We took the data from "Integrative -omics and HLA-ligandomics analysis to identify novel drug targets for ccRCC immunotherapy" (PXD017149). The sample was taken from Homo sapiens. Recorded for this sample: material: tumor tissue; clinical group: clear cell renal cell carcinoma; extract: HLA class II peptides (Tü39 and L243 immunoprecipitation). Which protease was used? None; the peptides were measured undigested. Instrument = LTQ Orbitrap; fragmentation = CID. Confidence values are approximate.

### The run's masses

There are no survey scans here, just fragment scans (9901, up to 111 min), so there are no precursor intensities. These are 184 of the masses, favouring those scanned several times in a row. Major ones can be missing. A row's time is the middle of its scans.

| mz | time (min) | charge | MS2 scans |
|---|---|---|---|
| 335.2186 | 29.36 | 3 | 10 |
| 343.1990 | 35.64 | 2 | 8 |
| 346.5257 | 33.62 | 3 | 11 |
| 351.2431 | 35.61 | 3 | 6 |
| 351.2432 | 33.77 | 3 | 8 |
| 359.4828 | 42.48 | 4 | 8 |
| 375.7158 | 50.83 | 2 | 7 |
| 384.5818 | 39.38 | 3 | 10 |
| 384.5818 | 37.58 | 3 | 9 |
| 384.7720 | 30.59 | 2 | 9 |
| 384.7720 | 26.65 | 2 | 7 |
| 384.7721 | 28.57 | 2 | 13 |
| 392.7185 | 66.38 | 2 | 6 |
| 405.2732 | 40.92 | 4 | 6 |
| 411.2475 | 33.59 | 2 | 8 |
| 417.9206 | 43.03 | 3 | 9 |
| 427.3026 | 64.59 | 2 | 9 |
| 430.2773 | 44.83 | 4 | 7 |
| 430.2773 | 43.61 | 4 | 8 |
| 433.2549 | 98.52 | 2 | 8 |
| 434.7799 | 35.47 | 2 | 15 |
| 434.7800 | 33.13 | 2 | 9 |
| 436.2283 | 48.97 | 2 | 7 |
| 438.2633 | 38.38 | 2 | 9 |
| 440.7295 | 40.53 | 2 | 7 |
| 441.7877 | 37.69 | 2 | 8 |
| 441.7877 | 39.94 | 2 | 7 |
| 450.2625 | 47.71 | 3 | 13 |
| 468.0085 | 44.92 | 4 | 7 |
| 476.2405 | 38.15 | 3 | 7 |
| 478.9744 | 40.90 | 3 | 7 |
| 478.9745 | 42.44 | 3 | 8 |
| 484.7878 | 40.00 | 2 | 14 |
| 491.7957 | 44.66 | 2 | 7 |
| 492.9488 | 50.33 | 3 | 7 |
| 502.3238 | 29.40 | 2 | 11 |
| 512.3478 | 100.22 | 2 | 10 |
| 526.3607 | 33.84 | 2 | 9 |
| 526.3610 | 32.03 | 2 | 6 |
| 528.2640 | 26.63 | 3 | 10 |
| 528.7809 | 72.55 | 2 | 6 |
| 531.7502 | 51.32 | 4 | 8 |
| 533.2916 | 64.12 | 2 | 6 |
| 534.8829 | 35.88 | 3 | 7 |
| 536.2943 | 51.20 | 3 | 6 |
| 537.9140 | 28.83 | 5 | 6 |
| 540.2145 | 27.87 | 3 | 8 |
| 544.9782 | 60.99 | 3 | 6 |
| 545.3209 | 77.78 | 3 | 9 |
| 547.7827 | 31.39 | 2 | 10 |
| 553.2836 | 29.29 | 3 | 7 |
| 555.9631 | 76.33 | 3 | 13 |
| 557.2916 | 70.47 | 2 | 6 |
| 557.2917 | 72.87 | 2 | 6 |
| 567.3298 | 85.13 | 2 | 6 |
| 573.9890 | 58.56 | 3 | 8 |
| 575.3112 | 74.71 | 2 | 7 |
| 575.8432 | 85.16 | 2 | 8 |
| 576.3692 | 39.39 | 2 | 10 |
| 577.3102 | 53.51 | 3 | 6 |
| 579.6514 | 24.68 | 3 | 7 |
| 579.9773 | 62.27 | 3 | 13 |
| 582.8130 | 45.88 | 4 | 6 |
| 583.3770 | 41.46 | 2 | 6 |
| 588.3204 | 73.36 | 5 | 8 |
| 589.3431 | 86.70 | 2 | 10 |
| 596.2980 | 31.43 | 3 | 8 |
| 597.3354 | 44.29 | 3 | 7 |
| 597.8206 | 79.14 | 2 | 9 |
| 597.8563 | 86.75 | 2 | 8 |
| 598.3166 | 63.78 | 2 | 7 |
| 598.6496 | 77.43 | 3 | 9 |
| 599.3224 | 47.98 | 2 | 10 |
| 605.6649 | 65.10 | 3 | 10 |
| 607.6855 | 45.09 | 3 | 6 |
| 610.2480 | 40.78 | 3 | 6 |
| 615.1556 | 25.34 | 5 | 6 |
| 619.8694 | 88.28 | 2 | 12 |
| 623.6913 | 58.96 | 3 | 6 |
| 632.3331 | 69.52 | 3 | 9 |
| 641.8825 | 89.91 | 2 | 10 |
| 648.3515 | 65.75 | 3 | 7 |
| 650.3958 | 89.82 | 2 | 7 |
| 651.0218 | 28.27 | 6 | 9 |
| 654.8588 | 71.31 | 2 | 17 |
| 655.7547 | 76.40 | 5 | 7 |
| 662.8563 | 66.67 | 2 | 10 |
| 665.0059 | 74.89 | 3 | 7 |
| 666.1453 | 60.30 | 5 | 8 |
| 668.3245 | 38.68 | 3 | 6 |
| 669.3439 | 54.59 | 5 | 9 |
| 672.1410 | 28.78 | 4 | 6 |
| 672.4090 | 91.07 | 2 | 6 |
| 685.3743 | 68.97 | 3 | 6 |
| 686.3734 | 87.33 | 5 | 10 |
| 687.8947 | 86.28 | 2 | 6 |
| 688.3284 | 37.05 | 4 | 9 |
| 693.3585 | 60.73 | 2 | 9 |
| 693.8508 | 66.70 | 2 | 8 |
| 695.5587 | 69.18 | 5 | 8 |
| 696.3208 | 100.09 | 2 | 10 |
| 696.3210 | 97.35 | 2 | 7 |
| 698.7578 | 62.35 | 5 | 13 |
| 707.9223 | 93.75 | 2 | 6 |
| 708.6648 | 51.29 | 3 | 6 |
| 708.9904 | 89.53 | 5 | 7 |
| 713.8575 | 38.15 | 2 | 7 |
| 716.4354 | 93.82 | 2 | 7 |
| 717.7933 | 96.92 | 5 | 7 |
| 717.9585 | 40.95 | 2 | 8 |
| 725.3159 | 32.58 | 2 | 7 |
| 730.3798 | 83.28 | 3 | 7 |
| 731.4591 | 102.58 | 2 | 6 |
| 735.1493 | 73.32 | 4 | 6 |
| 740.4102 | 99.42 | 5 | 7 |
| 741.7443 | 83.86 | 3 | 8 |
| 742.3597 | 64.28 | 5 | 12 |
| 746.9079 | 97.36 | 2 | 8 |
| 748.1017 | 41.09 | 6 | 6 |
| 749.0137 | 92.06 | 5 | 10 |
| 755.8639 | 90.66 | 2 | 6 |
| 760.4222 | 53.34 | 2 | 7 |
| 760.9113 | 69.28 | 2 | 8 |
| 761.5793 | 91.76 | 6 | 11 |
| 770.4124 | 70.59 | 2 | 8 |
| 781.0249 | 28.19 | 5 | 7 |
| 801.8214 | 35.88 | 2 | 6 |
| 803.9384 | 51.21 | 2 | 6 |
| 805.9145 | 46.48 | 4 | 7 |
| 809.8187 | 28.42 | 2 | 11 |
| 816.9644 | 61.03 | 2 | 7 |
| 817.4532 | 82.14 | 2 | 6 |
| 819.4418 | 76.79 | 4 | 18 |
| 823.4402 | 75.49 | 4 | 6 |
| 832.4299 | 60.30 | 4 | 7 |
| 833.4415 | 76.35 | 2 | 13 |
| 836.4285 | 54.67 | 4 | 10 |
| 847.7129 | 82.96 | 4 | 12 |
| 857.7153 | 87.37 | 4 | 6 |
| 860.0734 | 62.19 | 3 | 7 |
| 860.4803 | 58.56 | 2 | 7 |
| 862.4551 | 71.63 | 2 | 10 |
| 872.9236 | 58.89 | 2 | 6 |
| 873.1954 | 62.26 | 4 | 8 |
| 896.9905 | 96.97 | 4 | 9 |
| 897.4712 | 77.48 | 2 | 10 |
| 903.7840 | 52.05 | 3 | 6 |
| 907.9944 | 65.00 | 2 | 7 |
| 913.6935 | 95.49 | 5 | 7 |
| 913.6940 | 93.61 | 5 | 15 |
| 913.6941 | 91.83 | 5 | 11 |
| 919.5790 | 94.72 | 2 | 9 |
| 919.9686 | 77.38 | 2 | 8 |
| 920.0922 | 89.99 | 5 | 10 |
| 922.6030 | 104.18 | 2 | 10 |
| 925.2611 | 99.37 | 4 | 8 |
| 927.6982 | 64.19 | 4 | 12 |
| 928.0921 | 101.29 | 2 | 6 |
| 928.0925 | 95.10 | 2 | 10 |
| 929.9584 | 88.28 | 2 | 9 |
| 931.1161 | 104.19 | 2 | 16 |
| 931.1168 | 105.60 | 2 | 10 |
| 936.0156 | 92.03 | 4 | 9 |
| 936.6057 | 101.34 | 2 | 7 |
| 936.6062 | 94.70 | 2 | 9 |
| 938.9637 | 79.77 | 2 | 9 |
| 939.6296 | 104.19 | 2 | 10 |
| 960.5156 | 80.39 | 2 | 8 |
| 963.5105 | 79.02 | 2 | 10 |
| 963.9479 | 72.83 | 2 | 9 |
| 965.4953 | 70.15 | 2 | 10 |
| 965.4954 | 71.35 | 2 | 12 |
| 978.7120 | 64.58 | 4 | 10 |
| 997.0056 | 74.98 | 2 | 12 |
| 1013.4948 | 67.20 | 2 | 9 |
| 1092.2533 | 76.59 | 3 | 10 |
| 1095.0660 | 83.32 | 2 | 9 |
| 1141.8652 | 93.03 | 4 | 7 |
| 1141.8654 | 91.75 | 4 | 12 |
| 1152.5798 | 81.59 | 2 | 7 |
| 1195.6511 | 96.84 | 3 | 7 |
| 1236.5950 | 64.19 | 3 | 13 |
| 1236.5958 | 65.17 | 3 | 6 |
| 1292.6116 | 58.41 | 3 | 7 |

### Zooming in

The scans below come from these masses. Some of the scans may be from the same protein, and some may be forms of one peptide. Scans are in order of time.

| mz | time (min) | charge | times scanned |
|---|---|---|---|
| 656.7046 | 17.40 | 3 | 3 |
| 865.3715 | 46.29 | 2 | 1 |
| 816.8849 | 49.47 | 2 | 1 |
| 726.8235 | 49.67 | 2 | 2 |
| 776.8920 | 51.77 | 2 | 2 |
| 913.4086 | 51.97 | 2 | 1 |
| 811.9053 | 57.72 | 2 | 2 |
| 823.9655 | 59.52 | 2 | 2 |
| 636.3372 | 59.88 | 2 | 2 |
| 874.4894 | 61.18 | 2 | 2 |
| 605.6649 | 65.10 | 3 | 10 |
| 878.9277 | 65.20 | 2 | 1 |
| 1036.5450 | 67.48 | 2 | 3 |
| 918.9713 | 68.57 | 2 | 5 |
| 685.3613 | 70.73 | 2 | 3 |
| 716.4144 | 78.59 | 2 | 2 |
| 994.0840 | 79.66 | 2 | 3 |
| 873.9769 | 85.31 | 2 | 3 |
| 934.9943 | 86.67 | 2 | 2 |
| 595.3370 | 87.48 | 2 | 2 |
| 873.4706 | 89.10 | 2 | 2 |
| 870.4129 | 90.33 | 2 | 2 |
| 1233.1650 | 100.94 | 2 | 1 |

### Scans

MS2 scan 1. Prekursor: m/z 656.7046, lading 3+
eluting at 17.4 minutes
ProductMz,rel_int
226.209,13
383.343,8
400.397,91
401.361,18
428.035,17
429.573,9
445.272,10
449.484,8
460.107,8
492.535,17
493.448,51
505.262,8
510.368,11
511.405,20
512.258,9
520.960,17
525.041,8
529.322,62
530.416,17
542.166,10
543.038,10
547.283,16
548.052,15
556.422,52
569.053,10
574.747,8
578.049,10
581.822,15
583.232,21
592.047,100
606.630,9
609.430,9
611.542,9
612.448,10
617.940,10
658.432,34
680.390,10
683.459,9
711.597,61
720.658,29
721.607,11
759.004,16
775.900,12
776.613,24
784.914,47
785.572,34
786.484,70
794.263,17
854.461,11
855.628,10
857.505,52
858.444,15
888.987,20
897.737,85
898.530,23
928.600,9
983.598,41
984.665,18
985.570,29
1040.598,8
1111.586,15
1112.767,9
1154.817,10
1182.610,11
Peak assignments: y4 = 529.322, y6 = 786.484, y7 = 857.505, y9 = 985.570, y13++ = 680.390, b4 = 510.368, b5 = 609.430, b9 = 983.598, b10 = 1040.598, b15++ = 784.914, b15-H2O++ = 775.900, b17-NH3++ = 888.987
What it could be: {"PKRKVSSAEGAAKEEPKR": 0.90}

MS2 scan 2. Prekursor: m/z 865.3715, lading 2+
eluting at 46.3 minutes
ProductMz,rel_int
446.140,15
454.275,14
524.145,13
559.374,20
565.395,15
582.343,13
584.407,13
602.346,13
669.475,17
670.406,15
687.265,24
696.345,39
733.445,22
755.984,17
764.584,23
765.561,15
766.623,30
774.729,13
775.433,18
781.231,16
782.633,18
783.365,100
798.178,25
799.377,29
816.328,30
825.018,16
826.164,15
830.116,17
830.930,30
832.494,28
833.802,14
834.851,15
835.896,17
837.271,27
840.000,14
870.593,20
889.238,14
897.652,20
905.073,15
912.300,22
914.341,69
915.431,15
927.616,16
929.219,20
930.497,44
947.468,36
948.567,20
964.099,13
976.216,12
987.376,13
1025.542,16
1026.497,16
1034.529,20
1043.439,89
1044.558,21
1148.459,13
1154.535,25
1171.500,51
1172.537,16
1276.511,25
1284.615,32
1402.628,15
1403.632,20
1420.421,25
Peak assignments: y6 = 696.345, y7 = 783.365, y9 = 1043.439, y10 = 1171.500, y11 = 1284.615, b4 = 446.140, b7 = 816.328, b10 = 1148.459, b11 = 1276.511
What it could be: {"SDNELQEMSNQGSKY": 0.99}

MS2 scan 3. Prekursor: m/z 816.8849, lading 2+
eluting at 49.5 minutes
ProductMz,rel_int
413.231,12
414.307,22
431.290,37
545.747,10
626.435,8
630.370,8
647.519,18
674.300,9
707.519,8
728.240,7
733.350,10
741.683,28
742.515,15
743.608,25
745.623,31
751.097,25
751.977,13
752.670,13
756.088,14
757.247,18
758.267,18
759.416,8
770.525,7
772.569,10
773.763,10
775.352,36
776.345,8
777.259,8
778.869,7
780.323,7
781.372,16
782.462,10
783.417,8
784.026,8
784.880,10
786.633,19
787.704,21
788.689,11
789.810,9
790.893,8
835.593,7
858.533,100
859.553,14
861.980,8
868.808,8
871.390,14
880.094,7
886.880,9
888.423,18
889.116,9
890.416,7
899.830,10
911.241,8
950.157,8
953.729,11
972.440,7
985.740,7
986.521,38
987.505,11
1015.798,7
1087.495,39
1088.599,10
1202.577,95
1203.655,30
Peak assignments: y7 = 775.352, y8 = 888.423, b6 = 674.300, b9 = 986.521, b11 = 1202.577, y7-NH3 = 758.267, y8-NH3 = 871.390, y7 M+1 = 776.345
What it could be: {"DPTGRFAIQTDPNSN": 0.80}

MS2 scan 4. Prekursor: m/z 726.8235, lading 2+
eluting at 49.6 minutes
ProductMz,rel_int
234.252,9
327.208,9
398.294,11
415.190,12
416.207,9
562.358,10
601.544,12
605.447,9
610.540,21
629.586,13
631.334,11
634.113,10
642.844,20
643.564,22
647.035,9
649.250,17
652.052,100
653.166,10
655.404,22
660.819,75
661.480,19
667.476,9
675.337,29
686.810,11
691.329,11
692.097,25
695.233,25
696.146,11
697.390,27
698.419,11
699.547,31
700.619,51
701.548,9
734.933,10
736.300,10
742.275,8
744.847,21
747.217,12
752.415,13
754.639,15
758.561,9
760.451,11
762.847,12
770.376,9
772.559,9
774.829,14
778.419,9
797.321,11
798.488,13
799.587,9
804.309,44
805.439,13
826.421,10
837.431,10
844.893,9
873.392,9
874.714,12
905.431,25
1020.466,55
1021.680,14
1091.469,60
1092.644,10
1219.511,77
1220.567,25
Peak assignments: b6 = 675.337, b8 = 905.431, b9 = 1020.466, b10 = 1091.469, b11 = 1219.511, b12++ = 660.819, y4-H2O = 415.190, y8-H2O = 873.392
What it could be: {"GGYFHIETDAQTN": 0.75}

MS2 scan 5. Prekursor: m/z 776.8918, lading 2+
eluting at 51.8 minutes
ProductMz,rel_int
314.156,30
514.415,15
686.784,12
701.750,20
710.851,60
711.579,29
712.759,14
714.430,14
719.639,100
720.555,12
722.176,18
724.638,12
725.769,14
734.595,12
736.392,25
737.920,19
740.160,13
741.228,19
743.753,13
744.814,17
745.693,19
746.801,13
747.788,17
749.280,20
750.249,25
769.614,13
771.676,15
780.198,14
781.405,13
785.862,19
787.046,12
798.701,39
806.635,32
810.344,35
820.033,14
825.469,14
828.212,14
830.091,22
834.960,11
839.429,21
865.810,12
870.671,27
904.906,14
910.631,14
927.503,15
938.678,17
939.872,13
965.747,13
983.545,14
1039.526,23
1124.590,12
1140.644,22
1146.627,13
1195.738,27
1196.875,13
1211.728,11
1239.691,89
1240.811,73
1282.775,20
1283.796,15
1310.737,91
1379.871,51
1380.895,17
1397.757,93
Peak assignments: y3 = 314.156, y9 = 983.545, y10 = 1146.627, b6 = 839.429, b8 = 1039.526, b10 = 1239.691, b11 = 1310.737, b12 = 1397.757, y12-NH3++ = 710.851
What it could be: {"DQYYLRVTTVASH": 0.99}

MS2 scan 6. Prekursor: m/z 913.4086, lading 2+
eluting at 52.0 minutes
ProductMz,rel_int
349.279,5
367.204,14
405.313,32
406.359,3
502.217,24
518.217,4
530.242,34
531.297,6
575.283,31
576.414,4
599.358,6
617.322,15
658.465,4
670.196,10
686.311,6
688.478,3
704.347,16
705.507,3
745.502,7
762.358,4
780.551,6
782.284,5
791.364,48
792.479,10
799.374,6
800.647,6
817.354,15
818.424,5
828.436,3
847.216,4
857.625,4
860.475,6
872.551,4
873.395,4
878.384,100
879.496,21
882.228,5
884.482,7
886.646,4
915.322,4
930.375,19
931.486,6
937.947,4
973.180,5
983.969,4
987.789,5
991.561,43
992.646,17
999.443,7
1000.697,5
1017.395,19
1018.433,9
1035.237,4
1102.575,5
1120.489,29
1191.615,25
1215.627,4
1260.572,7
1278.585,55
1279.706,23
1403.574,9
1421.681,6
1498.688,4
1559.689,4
Peak assignments: y5 = 575.283, y6 = 704.347, y7 = 791.364, y8 = 878.384, y10 = 1120.489, y12 = 1278.585, y14 = 1498.688, b14 = 1421.681, y6-H2O = 686.311, y12-H2O = 1260.572, b5-H2O = 530.242, b8-H2O = 817.354, b15-H2O = 1559.689
What it could be: {"EPTGYSAELSSEGIRDD": 0.99}

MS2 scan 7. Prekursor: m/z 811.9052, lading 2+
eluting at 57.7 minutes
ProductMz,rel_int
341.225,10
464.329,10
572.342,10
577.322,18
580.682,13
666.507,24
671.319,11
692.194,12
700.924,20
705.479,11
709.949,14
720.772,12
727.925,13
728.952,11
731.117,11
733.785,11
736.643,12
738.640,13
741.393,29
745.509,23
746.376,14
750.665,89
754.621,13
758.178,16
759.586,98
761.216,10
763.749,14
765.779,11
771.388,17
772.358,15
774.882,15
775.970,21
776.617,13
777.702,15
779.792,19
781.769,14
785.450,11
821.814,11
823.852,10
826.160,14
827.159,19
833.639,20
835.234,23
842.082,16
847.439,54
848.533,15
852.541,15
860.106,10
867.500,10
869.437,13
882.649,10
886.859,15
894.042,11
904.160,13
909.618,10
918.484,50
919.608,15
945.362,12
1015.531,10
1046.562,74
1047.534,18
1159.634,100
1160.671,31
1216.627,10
Peak assignments: b7 = 847.439, b8 = 918.484, b9 = 1046.562, b10 = 1159.634, b11 = 1216.627
What it could be: {"TPESRYLAQIGDSVS": 0.90}

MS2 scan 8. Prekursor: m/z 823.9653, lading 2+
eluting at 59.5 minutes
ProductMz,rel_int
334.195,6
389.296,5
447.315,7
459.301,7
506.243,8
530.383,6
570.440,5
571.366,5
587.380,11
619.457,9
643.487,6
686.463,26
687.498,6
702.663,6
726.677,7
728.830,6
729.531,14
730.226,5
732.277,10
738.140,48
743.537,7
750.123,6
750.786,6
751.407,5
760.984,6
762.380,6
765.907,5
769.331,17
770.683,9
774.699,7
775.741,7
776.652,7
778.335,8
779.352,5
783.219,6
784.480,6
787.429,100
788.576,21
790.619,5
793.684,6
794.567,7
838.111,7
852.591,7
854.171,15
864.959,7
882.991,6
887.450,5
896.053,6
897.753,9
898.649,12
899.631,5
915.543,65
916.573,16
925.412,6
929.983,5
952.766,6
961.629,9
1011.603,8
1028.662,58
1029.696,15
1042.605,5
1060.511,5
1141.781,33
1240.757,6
Peak assignments: y7 = 787.429, y8 = 915.543, y9 = 1028.662, y10++ = 571.366, y11 = 1240.757, b5 = 506.243, y9-NH3 = 1011.603, b10-H2O = 1042.605
What it could be: {"GDAYVILKTVQLRNG": 0.90}

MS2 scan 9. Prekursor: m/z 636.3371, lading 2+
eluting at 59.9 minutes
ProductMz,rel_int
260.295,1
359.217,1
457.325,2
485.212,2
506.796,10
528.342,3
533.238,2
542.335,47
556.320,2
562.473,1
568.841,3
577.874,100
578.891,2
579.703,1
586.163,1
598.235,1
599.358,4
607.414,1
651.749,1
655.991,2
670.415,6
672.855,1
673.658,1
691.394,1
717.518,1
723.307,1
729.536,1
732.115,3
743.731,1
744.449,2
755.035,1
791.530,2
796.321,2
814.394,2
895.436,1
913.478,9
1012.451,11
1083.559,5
Peak assignments: y4 = 359.217, y9 = 744.449, b9 = 814.394, b10 = 913.478, b12 = 1083.559, b10-H2O = 895.436
What it could be: {"PPSM[+15.9949]VAAGSVVAAV": 0.90}

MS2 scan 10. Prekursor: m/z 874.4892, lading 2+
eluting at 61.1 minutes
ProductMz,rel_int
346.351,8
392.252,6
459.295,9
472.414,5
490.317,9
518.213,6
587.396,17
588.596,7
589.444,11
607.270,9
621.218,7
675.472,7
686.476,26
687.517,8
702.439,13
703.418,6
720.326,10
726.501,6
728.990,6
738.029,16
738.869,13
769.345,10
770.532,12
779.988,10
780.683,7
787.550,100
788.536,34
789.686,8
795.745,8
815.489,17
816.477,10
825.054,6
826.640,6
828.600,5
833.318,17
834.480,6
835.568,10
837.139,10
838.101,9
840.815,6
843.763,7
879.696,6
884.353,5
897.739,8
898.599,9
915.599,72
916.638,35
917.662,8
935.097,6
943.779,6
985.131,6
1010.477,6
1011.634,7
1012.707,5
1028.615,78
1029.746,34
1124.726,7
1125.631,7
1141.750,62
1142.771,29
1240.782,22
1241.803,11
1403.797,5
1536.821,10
Peak assignments: y9 = 1028.615, y10 = 1141.750, y11 = 1240.782, y12 = 1403.797, y12++ = 702.439, b6 = 607.270, y9-NH3 = 1011.634, y10 M+1 = 1142.771, y11 M+1 = 1241.803
What it could be: {"TGDAYVILKTVQLRNG": 0.90}

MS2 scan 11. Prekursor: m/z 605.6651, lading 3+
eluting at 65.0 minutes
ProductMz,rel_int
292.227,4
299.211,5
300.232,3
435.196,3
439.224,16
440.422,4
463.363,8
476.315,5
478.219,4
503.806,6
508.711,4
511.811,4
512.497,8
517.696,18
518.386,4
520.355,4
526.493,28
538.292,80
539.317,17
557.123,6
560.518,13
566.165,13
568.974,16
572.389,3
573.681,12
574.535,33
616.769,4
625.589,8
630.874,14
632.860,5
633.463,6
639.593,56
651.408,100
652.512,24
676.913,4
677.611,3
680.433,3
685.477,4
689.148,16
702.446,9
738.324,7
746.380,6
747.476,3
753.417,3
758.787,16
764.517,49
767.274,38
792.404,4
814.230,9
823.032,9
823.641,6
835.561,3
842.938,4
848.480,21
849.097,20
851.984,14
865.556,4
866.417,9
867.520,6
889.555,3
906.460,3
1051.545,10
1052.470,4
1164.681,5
Peak assignments: y3 = 439.224, y4 = 538.292, y5 = 651.408, y9++ = 539.317, y11++ = 676.913, b7 = 866.417, b9 = 1051.545, b14++ = 848.480, y6-NH3 = 747.476, y14-NH3++ = 842.938
What it could be: {"LGEYKFQNALLVRYT": 0.98}

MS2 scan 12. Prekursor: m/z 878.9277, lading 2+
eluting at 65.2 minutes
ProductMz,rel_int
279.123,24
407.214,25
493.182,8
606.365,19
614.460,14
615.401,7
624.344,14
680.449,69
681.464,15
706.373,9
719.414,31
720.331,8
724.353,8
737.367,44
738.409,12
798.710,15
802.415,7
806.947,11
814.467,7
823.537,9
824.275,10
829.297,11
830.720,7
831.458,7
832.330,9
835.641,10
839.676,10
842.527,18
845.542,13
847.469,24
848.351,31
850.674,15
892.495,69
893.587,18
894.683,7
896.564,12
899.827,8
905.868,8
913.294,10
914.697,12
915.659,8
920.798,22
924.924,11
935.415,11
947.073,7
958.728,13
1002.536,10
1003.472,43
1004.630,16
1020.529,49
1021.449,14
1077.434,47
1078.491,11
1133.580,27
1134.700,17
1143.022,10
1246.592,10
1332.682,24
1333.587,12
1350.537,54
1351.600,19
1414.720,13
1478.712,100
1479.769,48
Peak assignments: y2 = 279.123, y3 = 407.214, y9 = 1020.529, y10 = 1133.580, b6 = 737.367, b13 = 1478.712, y9-NH3 = 1003.472, b4-H2O = 493.182, b12-NH3 = 1333.587
What it could be: {"SEMYLIQPDSSVKPY": 0.90}

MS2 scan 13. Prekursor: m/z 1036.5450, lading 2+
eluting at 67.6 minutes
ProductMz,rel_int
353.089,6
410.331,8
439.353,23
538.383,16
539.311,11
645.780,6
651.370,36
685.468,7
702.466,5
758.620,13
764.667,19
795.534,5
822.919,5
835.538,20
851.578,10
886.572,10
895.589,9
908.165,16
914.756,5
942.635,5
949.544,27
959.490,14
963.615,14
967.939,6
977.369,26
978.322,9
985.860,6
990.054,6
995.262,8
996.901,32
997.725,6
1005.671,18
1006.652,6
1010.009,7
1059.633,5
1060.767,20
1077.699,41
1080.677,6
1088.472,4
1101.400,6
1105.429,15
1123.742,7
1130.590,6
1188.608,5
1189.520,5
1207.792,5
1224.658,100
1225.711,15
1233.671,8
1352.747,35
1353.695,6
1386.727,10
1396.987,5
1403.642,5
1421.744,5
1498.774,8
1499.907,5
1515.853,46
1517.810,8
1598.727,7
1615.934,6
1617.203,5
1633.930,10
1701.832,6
Peak assignments: y5 = 651.370, y8 = 949.544, y9++ = 539.311, y10 = 1224.658, y11 = 1352.747, y12 = 1515.853, y13++ = 822.919, y14 = 1701.832, b12 = 1421.744, y9-H2O = 1059.633, y12-NH3 = 1498.774, b11-H2O++ = 645.780, b12-H2O = 1403.642, b13-NH3 = 1517.810
What it could be: {"EQLGEYKFQNALLVRYT": 0.99}

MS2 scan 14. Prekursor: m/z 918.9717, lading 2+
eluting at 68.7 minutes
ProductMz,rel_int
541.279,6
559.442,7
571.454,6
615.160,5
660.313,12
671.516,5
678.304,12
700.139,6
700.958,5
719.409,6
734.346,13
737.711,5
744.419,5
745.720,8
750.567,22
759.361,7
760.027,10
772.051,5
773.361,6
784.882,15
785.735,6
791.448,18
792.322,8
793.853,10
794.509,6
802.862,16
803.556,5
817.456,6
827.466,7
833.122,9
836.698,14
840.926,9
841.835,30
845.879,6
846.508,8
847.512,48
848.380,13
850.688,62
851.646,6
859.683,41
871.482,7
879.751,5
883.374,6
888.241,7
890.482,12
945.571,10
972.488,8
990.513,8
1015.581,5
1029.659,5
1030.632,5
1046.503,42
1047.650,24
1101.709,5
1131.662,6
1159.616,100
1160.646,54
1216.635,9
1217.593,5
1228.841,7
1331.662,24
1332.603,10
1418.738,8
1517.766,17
Peak assignments: y10 = 990.513, b6 = 734.346, b10 = 1159.616, b11 = 1216.635, b12 = 1331.662, b14 = 1517.766, y7-H2O = 660.313, y10-H2O = 972.488
What it could be: {"TPESRYLAQIGDSVSLT": 0.99}

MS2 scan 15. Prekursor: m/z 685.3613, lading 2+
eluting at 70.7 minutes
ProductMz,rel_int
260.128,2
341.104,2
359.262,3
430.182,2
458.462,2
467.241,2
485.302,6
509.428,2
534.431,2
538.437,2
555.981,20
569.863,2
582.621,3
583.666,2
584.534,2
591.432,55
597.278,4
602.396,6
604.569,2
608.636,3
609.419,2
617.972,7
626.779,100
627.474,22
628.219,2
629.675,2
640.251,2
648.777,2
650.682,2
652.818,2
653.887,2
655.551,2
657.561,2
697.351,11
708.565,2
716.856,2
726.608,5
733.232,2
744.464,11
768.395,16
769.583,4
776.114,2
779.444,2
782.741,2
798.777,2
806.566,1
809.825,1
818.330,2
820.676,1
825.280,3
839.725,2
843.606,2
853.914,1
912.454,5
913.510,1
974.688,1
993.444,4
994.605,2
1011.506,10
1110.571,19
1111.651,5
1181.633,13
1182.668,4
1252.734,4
Compared with scan 9, the neutral mass is about 98.05 Da heavier. Recurring here: that scan's y9. Moved by the same mass: that scan's b9 to 912.454 (b10 here), b10 to 1011.506 (b11 here), b12 to 1181.633 (b13 here).
Peak assignments: y9 = 744.464, b7 = 697.351, b8 = 768.395, b10 = 912.454, b11 = 1011.506, b12 = 1110.571, b13 = 1181.633
What it could be: {"NPPSMVAAGSVVAAV": 0.90}

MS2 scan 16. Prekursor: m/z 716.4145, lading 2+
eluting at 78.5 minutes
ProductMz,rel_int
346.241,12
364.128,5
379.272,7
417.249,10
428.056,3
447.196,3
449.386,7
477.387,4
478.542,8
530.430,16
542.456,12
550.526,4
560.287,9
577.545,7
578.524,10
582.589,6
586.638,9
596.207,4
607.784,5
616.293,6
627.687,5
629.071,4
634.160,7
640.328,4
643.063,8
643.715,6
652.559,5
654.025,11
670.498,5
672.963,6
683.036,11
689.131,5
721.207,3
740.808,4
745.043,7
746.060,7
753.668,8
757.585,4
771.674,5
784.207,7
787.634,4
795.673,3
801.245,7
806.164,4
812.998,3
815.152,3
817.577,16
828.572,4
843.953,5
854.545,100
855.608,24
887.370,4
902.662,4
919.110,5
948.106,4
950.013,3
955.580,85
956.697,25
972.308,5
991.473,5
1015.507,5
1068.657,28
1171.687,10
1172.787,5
Peak assignments: y3 = 417.249, y8 = 955.580, y9 = 1068.657, b10 = 1171.687, b5-H2O = 560.287
What it could be: {"YSIITPNILRLE": 0.90}

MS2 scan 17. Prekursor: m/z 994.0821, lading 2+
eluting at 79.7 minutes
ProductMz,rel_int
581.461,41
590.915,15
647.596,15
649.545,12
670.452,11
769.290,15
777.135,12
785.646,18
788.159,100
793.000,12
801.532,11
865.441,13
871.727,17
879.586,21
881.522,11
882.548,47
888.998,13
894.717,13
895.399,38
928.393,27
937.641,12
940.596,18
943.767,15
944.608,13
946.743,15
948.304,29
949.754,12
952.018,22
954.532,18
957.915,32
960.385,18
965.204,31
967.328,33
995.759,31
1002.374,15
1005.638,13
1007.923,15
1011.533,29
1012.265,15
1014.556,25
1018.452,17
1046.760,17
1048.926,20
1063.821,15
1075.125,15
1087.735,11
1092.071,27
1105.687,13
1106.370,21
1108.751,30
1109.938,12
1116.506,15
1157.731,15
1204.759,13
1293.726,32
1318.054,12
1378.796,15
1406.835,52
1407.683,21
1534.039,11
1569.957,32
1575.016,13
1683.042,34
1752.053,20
Peak assignments: y10 = 1105.687, y11 = 1204.759, y14 = 1575.016, y16++ = 888.998, b8 = 882.548, b12 = 1293.726, b13 = 1406.835, b14 = 1569.957, b15 = 1683.042, b16-H2O = 1752.053
What it could be: {"LPSDTRLVLLNAIYLSAK": 0.90}

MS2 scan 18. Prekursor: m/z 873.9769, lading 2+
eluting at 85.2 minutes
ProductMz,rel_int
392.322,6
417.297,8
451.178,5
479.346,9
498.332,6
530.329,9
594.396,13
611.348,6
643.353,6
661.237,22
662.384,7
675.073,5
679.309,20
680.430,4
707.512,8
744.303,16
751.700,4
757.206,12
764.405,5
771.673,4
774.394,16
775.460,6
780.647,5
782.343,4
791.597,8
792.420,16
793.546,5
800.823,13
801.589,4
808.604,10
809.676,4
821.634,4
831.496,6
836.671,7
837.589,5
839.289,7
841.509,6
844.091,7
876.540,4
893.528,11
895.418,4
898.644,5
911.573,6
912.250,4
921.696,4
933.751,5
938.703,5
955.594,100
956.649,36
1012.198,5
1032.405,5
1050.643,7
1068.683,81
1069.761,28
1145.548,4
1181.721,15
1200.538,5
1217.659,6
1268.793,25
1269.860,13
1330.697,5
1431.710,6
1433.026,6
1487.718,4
Peak assignments: y4 = 530.329, y8 = 955.594, y9 = 1068.683, y10 = 1181.721, y11 = 1268.793, b6 = 679.309, b7 = 792.420, b11 = 1217.659, b12 = 1330.697, y9-H2O = 1050.643, b7-H2O = 774.394, PNILR internal = 594.396
What it could be: {"SPMYSIITPNILRLE": 0.90}

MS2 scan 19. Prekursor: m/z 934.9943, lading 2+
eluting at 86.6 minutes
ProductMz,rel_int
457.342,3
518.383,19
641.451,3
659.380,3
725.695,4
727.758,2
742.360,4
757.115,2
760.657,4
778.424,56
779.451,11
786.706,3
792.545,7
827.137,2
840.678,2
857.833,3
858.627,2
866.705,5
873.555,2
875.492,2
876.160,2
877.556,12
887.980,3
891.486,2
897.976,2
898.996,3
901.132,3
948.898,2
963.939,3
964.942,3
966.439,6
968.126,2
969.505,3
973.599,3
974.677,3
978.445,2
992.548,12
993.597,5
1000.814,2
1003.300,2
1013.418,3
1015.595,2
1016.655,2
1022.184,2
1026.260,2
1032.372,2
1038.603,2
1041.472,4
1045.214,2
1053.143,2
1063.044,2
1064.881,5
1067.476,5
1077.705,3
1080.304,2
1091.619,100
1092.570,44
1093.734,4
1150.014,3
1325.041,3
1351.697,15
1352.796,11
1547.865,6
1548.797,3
Peak assignments: y7 = 778.424, b8 = 992.548, b9 = 1091.619, b13 = 1547.865, b15++ = 875.492
What it could be: {"YRDPFLSLVPYPVTTT": 0.85}

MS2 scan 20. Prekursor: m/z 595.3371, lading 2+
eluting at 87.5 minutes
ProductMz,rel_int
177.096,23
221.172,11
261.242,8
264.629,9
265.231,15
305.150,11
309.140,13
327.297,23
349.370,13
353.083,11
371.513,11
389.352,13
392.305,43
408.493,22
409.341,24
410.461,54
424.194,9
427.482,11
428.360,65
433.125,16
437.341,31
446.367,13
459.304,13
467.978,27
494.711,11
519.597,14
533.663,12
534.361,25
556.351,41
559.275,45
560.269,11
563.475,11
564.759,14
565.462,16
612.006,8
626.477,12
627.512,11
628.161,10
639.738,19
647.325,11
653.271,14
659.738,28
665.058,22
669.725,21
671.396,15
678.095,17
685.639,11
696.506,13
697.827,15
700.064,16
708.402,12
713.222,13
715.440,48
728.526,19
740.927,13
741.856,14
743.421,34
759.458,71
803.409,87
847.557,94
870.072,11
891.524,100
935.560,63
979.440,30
Peak assignments: nothing assigned
What it could be: not identified

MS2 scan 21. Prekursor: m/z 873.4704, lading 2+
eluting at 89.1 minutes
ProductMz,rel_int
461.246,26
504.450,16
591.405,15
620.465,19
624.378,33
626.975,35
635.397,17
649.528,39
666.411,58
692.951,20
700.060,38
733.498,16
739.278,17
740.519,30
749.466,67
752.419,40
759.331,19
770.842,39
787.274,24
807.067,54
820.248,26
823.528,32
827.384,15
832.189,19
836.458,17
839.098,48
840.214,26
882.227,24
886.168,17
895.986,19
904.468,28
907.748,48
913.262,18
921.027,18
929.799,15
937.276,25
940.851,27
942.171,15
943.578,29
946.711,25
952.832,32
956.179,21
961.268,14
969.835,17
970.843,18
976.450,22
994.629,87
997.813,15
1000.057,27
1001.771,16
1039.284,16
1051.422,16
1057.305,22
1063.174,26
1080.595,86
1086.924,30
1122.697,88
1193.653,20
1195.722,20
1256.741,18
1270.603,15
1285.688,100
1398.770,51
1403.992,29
Peak assignments: y4 = 461.246, y10 = 1080.595, y11 = 1193.653, b6 = 666.411, b9 = 994.629, b11 = 1122.697, b12 = 1285.688, b13 = 1398.770, b14++ = 749.466
What it could be: {"DLNPLIKLSGAYLVDD": 0.75}

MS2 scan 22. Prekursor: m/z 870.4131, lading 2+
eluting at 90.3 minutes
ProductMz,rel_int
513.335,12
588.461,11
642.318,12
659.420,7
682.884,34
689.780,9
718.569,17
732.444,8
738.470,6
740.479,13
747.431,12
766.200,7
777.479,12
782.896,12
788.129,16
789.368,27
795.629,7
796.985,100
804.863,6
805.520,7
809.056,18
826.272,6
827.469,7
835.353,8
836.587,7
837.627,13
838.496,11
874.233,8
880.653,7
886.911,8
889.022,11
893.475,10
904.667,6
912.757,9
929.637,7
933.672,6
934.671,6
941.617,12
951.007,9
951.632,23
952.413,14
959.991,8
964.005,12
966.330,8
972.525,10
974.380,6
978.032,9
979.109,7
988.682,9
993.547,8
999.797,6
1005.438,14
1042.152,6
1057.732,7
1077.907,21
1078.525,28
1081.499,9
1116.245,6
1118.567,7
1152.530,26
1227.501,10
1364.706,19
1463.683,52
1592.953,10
Peak assignments: y5 = 642.318, y6 = 789.368, y7 = 952.413, y8 = 1081.499, y9 = 1152.530, b6 = 659.420, b11 = 1364.706
What it could be: {"VDFLIAEYFEHVEE": 0.90}

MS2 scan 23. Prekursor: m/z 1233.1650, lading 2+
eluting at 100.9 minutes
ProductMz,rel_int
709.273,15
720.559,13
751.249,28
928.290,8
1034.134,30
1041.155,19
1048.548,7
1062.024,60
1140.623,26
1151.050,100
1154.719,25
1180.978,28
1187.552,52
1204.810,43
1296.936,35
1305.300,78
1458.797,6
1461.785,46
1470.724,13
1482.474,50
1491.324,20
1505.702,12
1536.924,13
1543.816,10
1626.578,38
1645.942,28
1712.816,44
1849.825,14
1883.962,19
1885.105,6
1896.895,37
Peak assignments: nothing assigned
What it could be: unidentified

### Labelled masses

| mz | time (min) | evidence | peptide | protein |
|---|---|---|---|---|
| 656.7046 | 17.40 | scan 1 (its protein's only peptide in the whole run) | PKRKVSSAEGAAKEEPKR | HMGN1 (rests on one peptide) |
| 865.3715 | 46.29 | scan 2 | SDNELQEMSNQGSKY | CLU |
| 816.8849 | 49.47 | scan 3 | DPTGRFAIQTDPNSN (uncertain) | CDH2, if the peptide is right |
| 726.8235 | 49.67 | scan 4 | GGYFHIETDAQTN (uncertain) | DSG2, if the peptide is right |
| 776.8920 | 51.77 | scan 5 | DQYYLRVTTVASH | CLU |
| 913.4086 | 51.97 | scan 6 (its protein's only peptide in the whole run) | EPTGYSAELSSEGIRDD | EZR (rests on one peptide) |
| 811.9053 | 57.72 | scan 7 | TPESRYLAQIGDSVS | VCAM1 |
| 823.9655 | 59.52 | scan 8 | GDAYVILKTVQLRNG | GSN |
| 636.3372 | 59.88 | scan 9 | PPSM[+15.9949]VAAGSVVAAV | CCND1 |
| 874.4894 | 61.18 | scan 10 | TGDAYVILKTVQLRNG | GSN |
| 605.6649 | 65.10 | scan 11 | LGEYKFQNALLVRYT | ALB |
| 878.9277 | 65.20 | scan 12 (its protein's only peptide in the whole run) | SEMYLIQPDSSVKPY | FGB (rests on one peptide) |
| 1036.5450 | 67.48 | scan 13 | EQLGEYKFQNALLVRYT | ALB |
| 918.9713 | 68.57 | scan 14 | TPESRYLAQIGDSVSLT | VCAM1 |
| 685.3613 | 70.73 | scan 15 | NPPSMVAAGSVVAAV | CCND1 |
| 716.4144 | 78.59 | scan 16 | YSIITPNILRLE | C3 |
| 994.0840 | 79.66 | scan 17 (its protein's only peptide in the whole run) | LPSDTRLVLLNAIYLSAK | SERPING1 (rests on one peptide) |
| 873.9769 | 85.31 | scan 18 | SPMYSIITPNILRLE | C3 |
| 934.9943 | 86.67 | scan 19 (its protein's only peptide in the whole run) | YRDPFLSLVPYPVTTT | CD36 (rests on one peptide) |
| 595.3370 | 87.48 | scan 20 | unassigned | - |
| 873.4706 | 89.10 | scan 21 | DLNPLIKLSGAYLVDD (uncertain) | IGF2R, if the peptide is right |
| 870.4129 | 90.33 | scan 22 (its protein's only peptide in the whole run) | VDFLIAEYFEHVEE | BHMT (or a close relative) (rests on one peptide) |
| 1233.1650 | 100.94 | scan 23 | unassigned | - |

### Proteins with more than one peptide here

- Scans 2 and 5: 2 peptides of Clusterin (CLU, P10909). These scans cover residues 27-41 and 380-392 of its 449 residues.
- Scans 7 and 14: 2 peptides of Vascular cell adhesion protein 1 (VCAM1, P19320). These scans cover residues 30-46 of its 739 residues.
- Scans 8 and 10: 2 peptides of Gelsolin (GSN, P06396). These scans cover residues 91-106 of its 782 residues.
- Scans 9 and 15: 2 peptides of G1/S-specific cyclin-D1 (CCND1, P24385). These scans cover residues 198-212 of its 295 residues.
- Scans 11 and 13: 2 peptides of Albumin (ALB, P02768). These scans cover residues 420-436 of its 609 residues.
- Scans 16 and 18: 2 peptides of Complement C3 (C3, P01024). These scans cover residues 23-37 of its 1663 residues.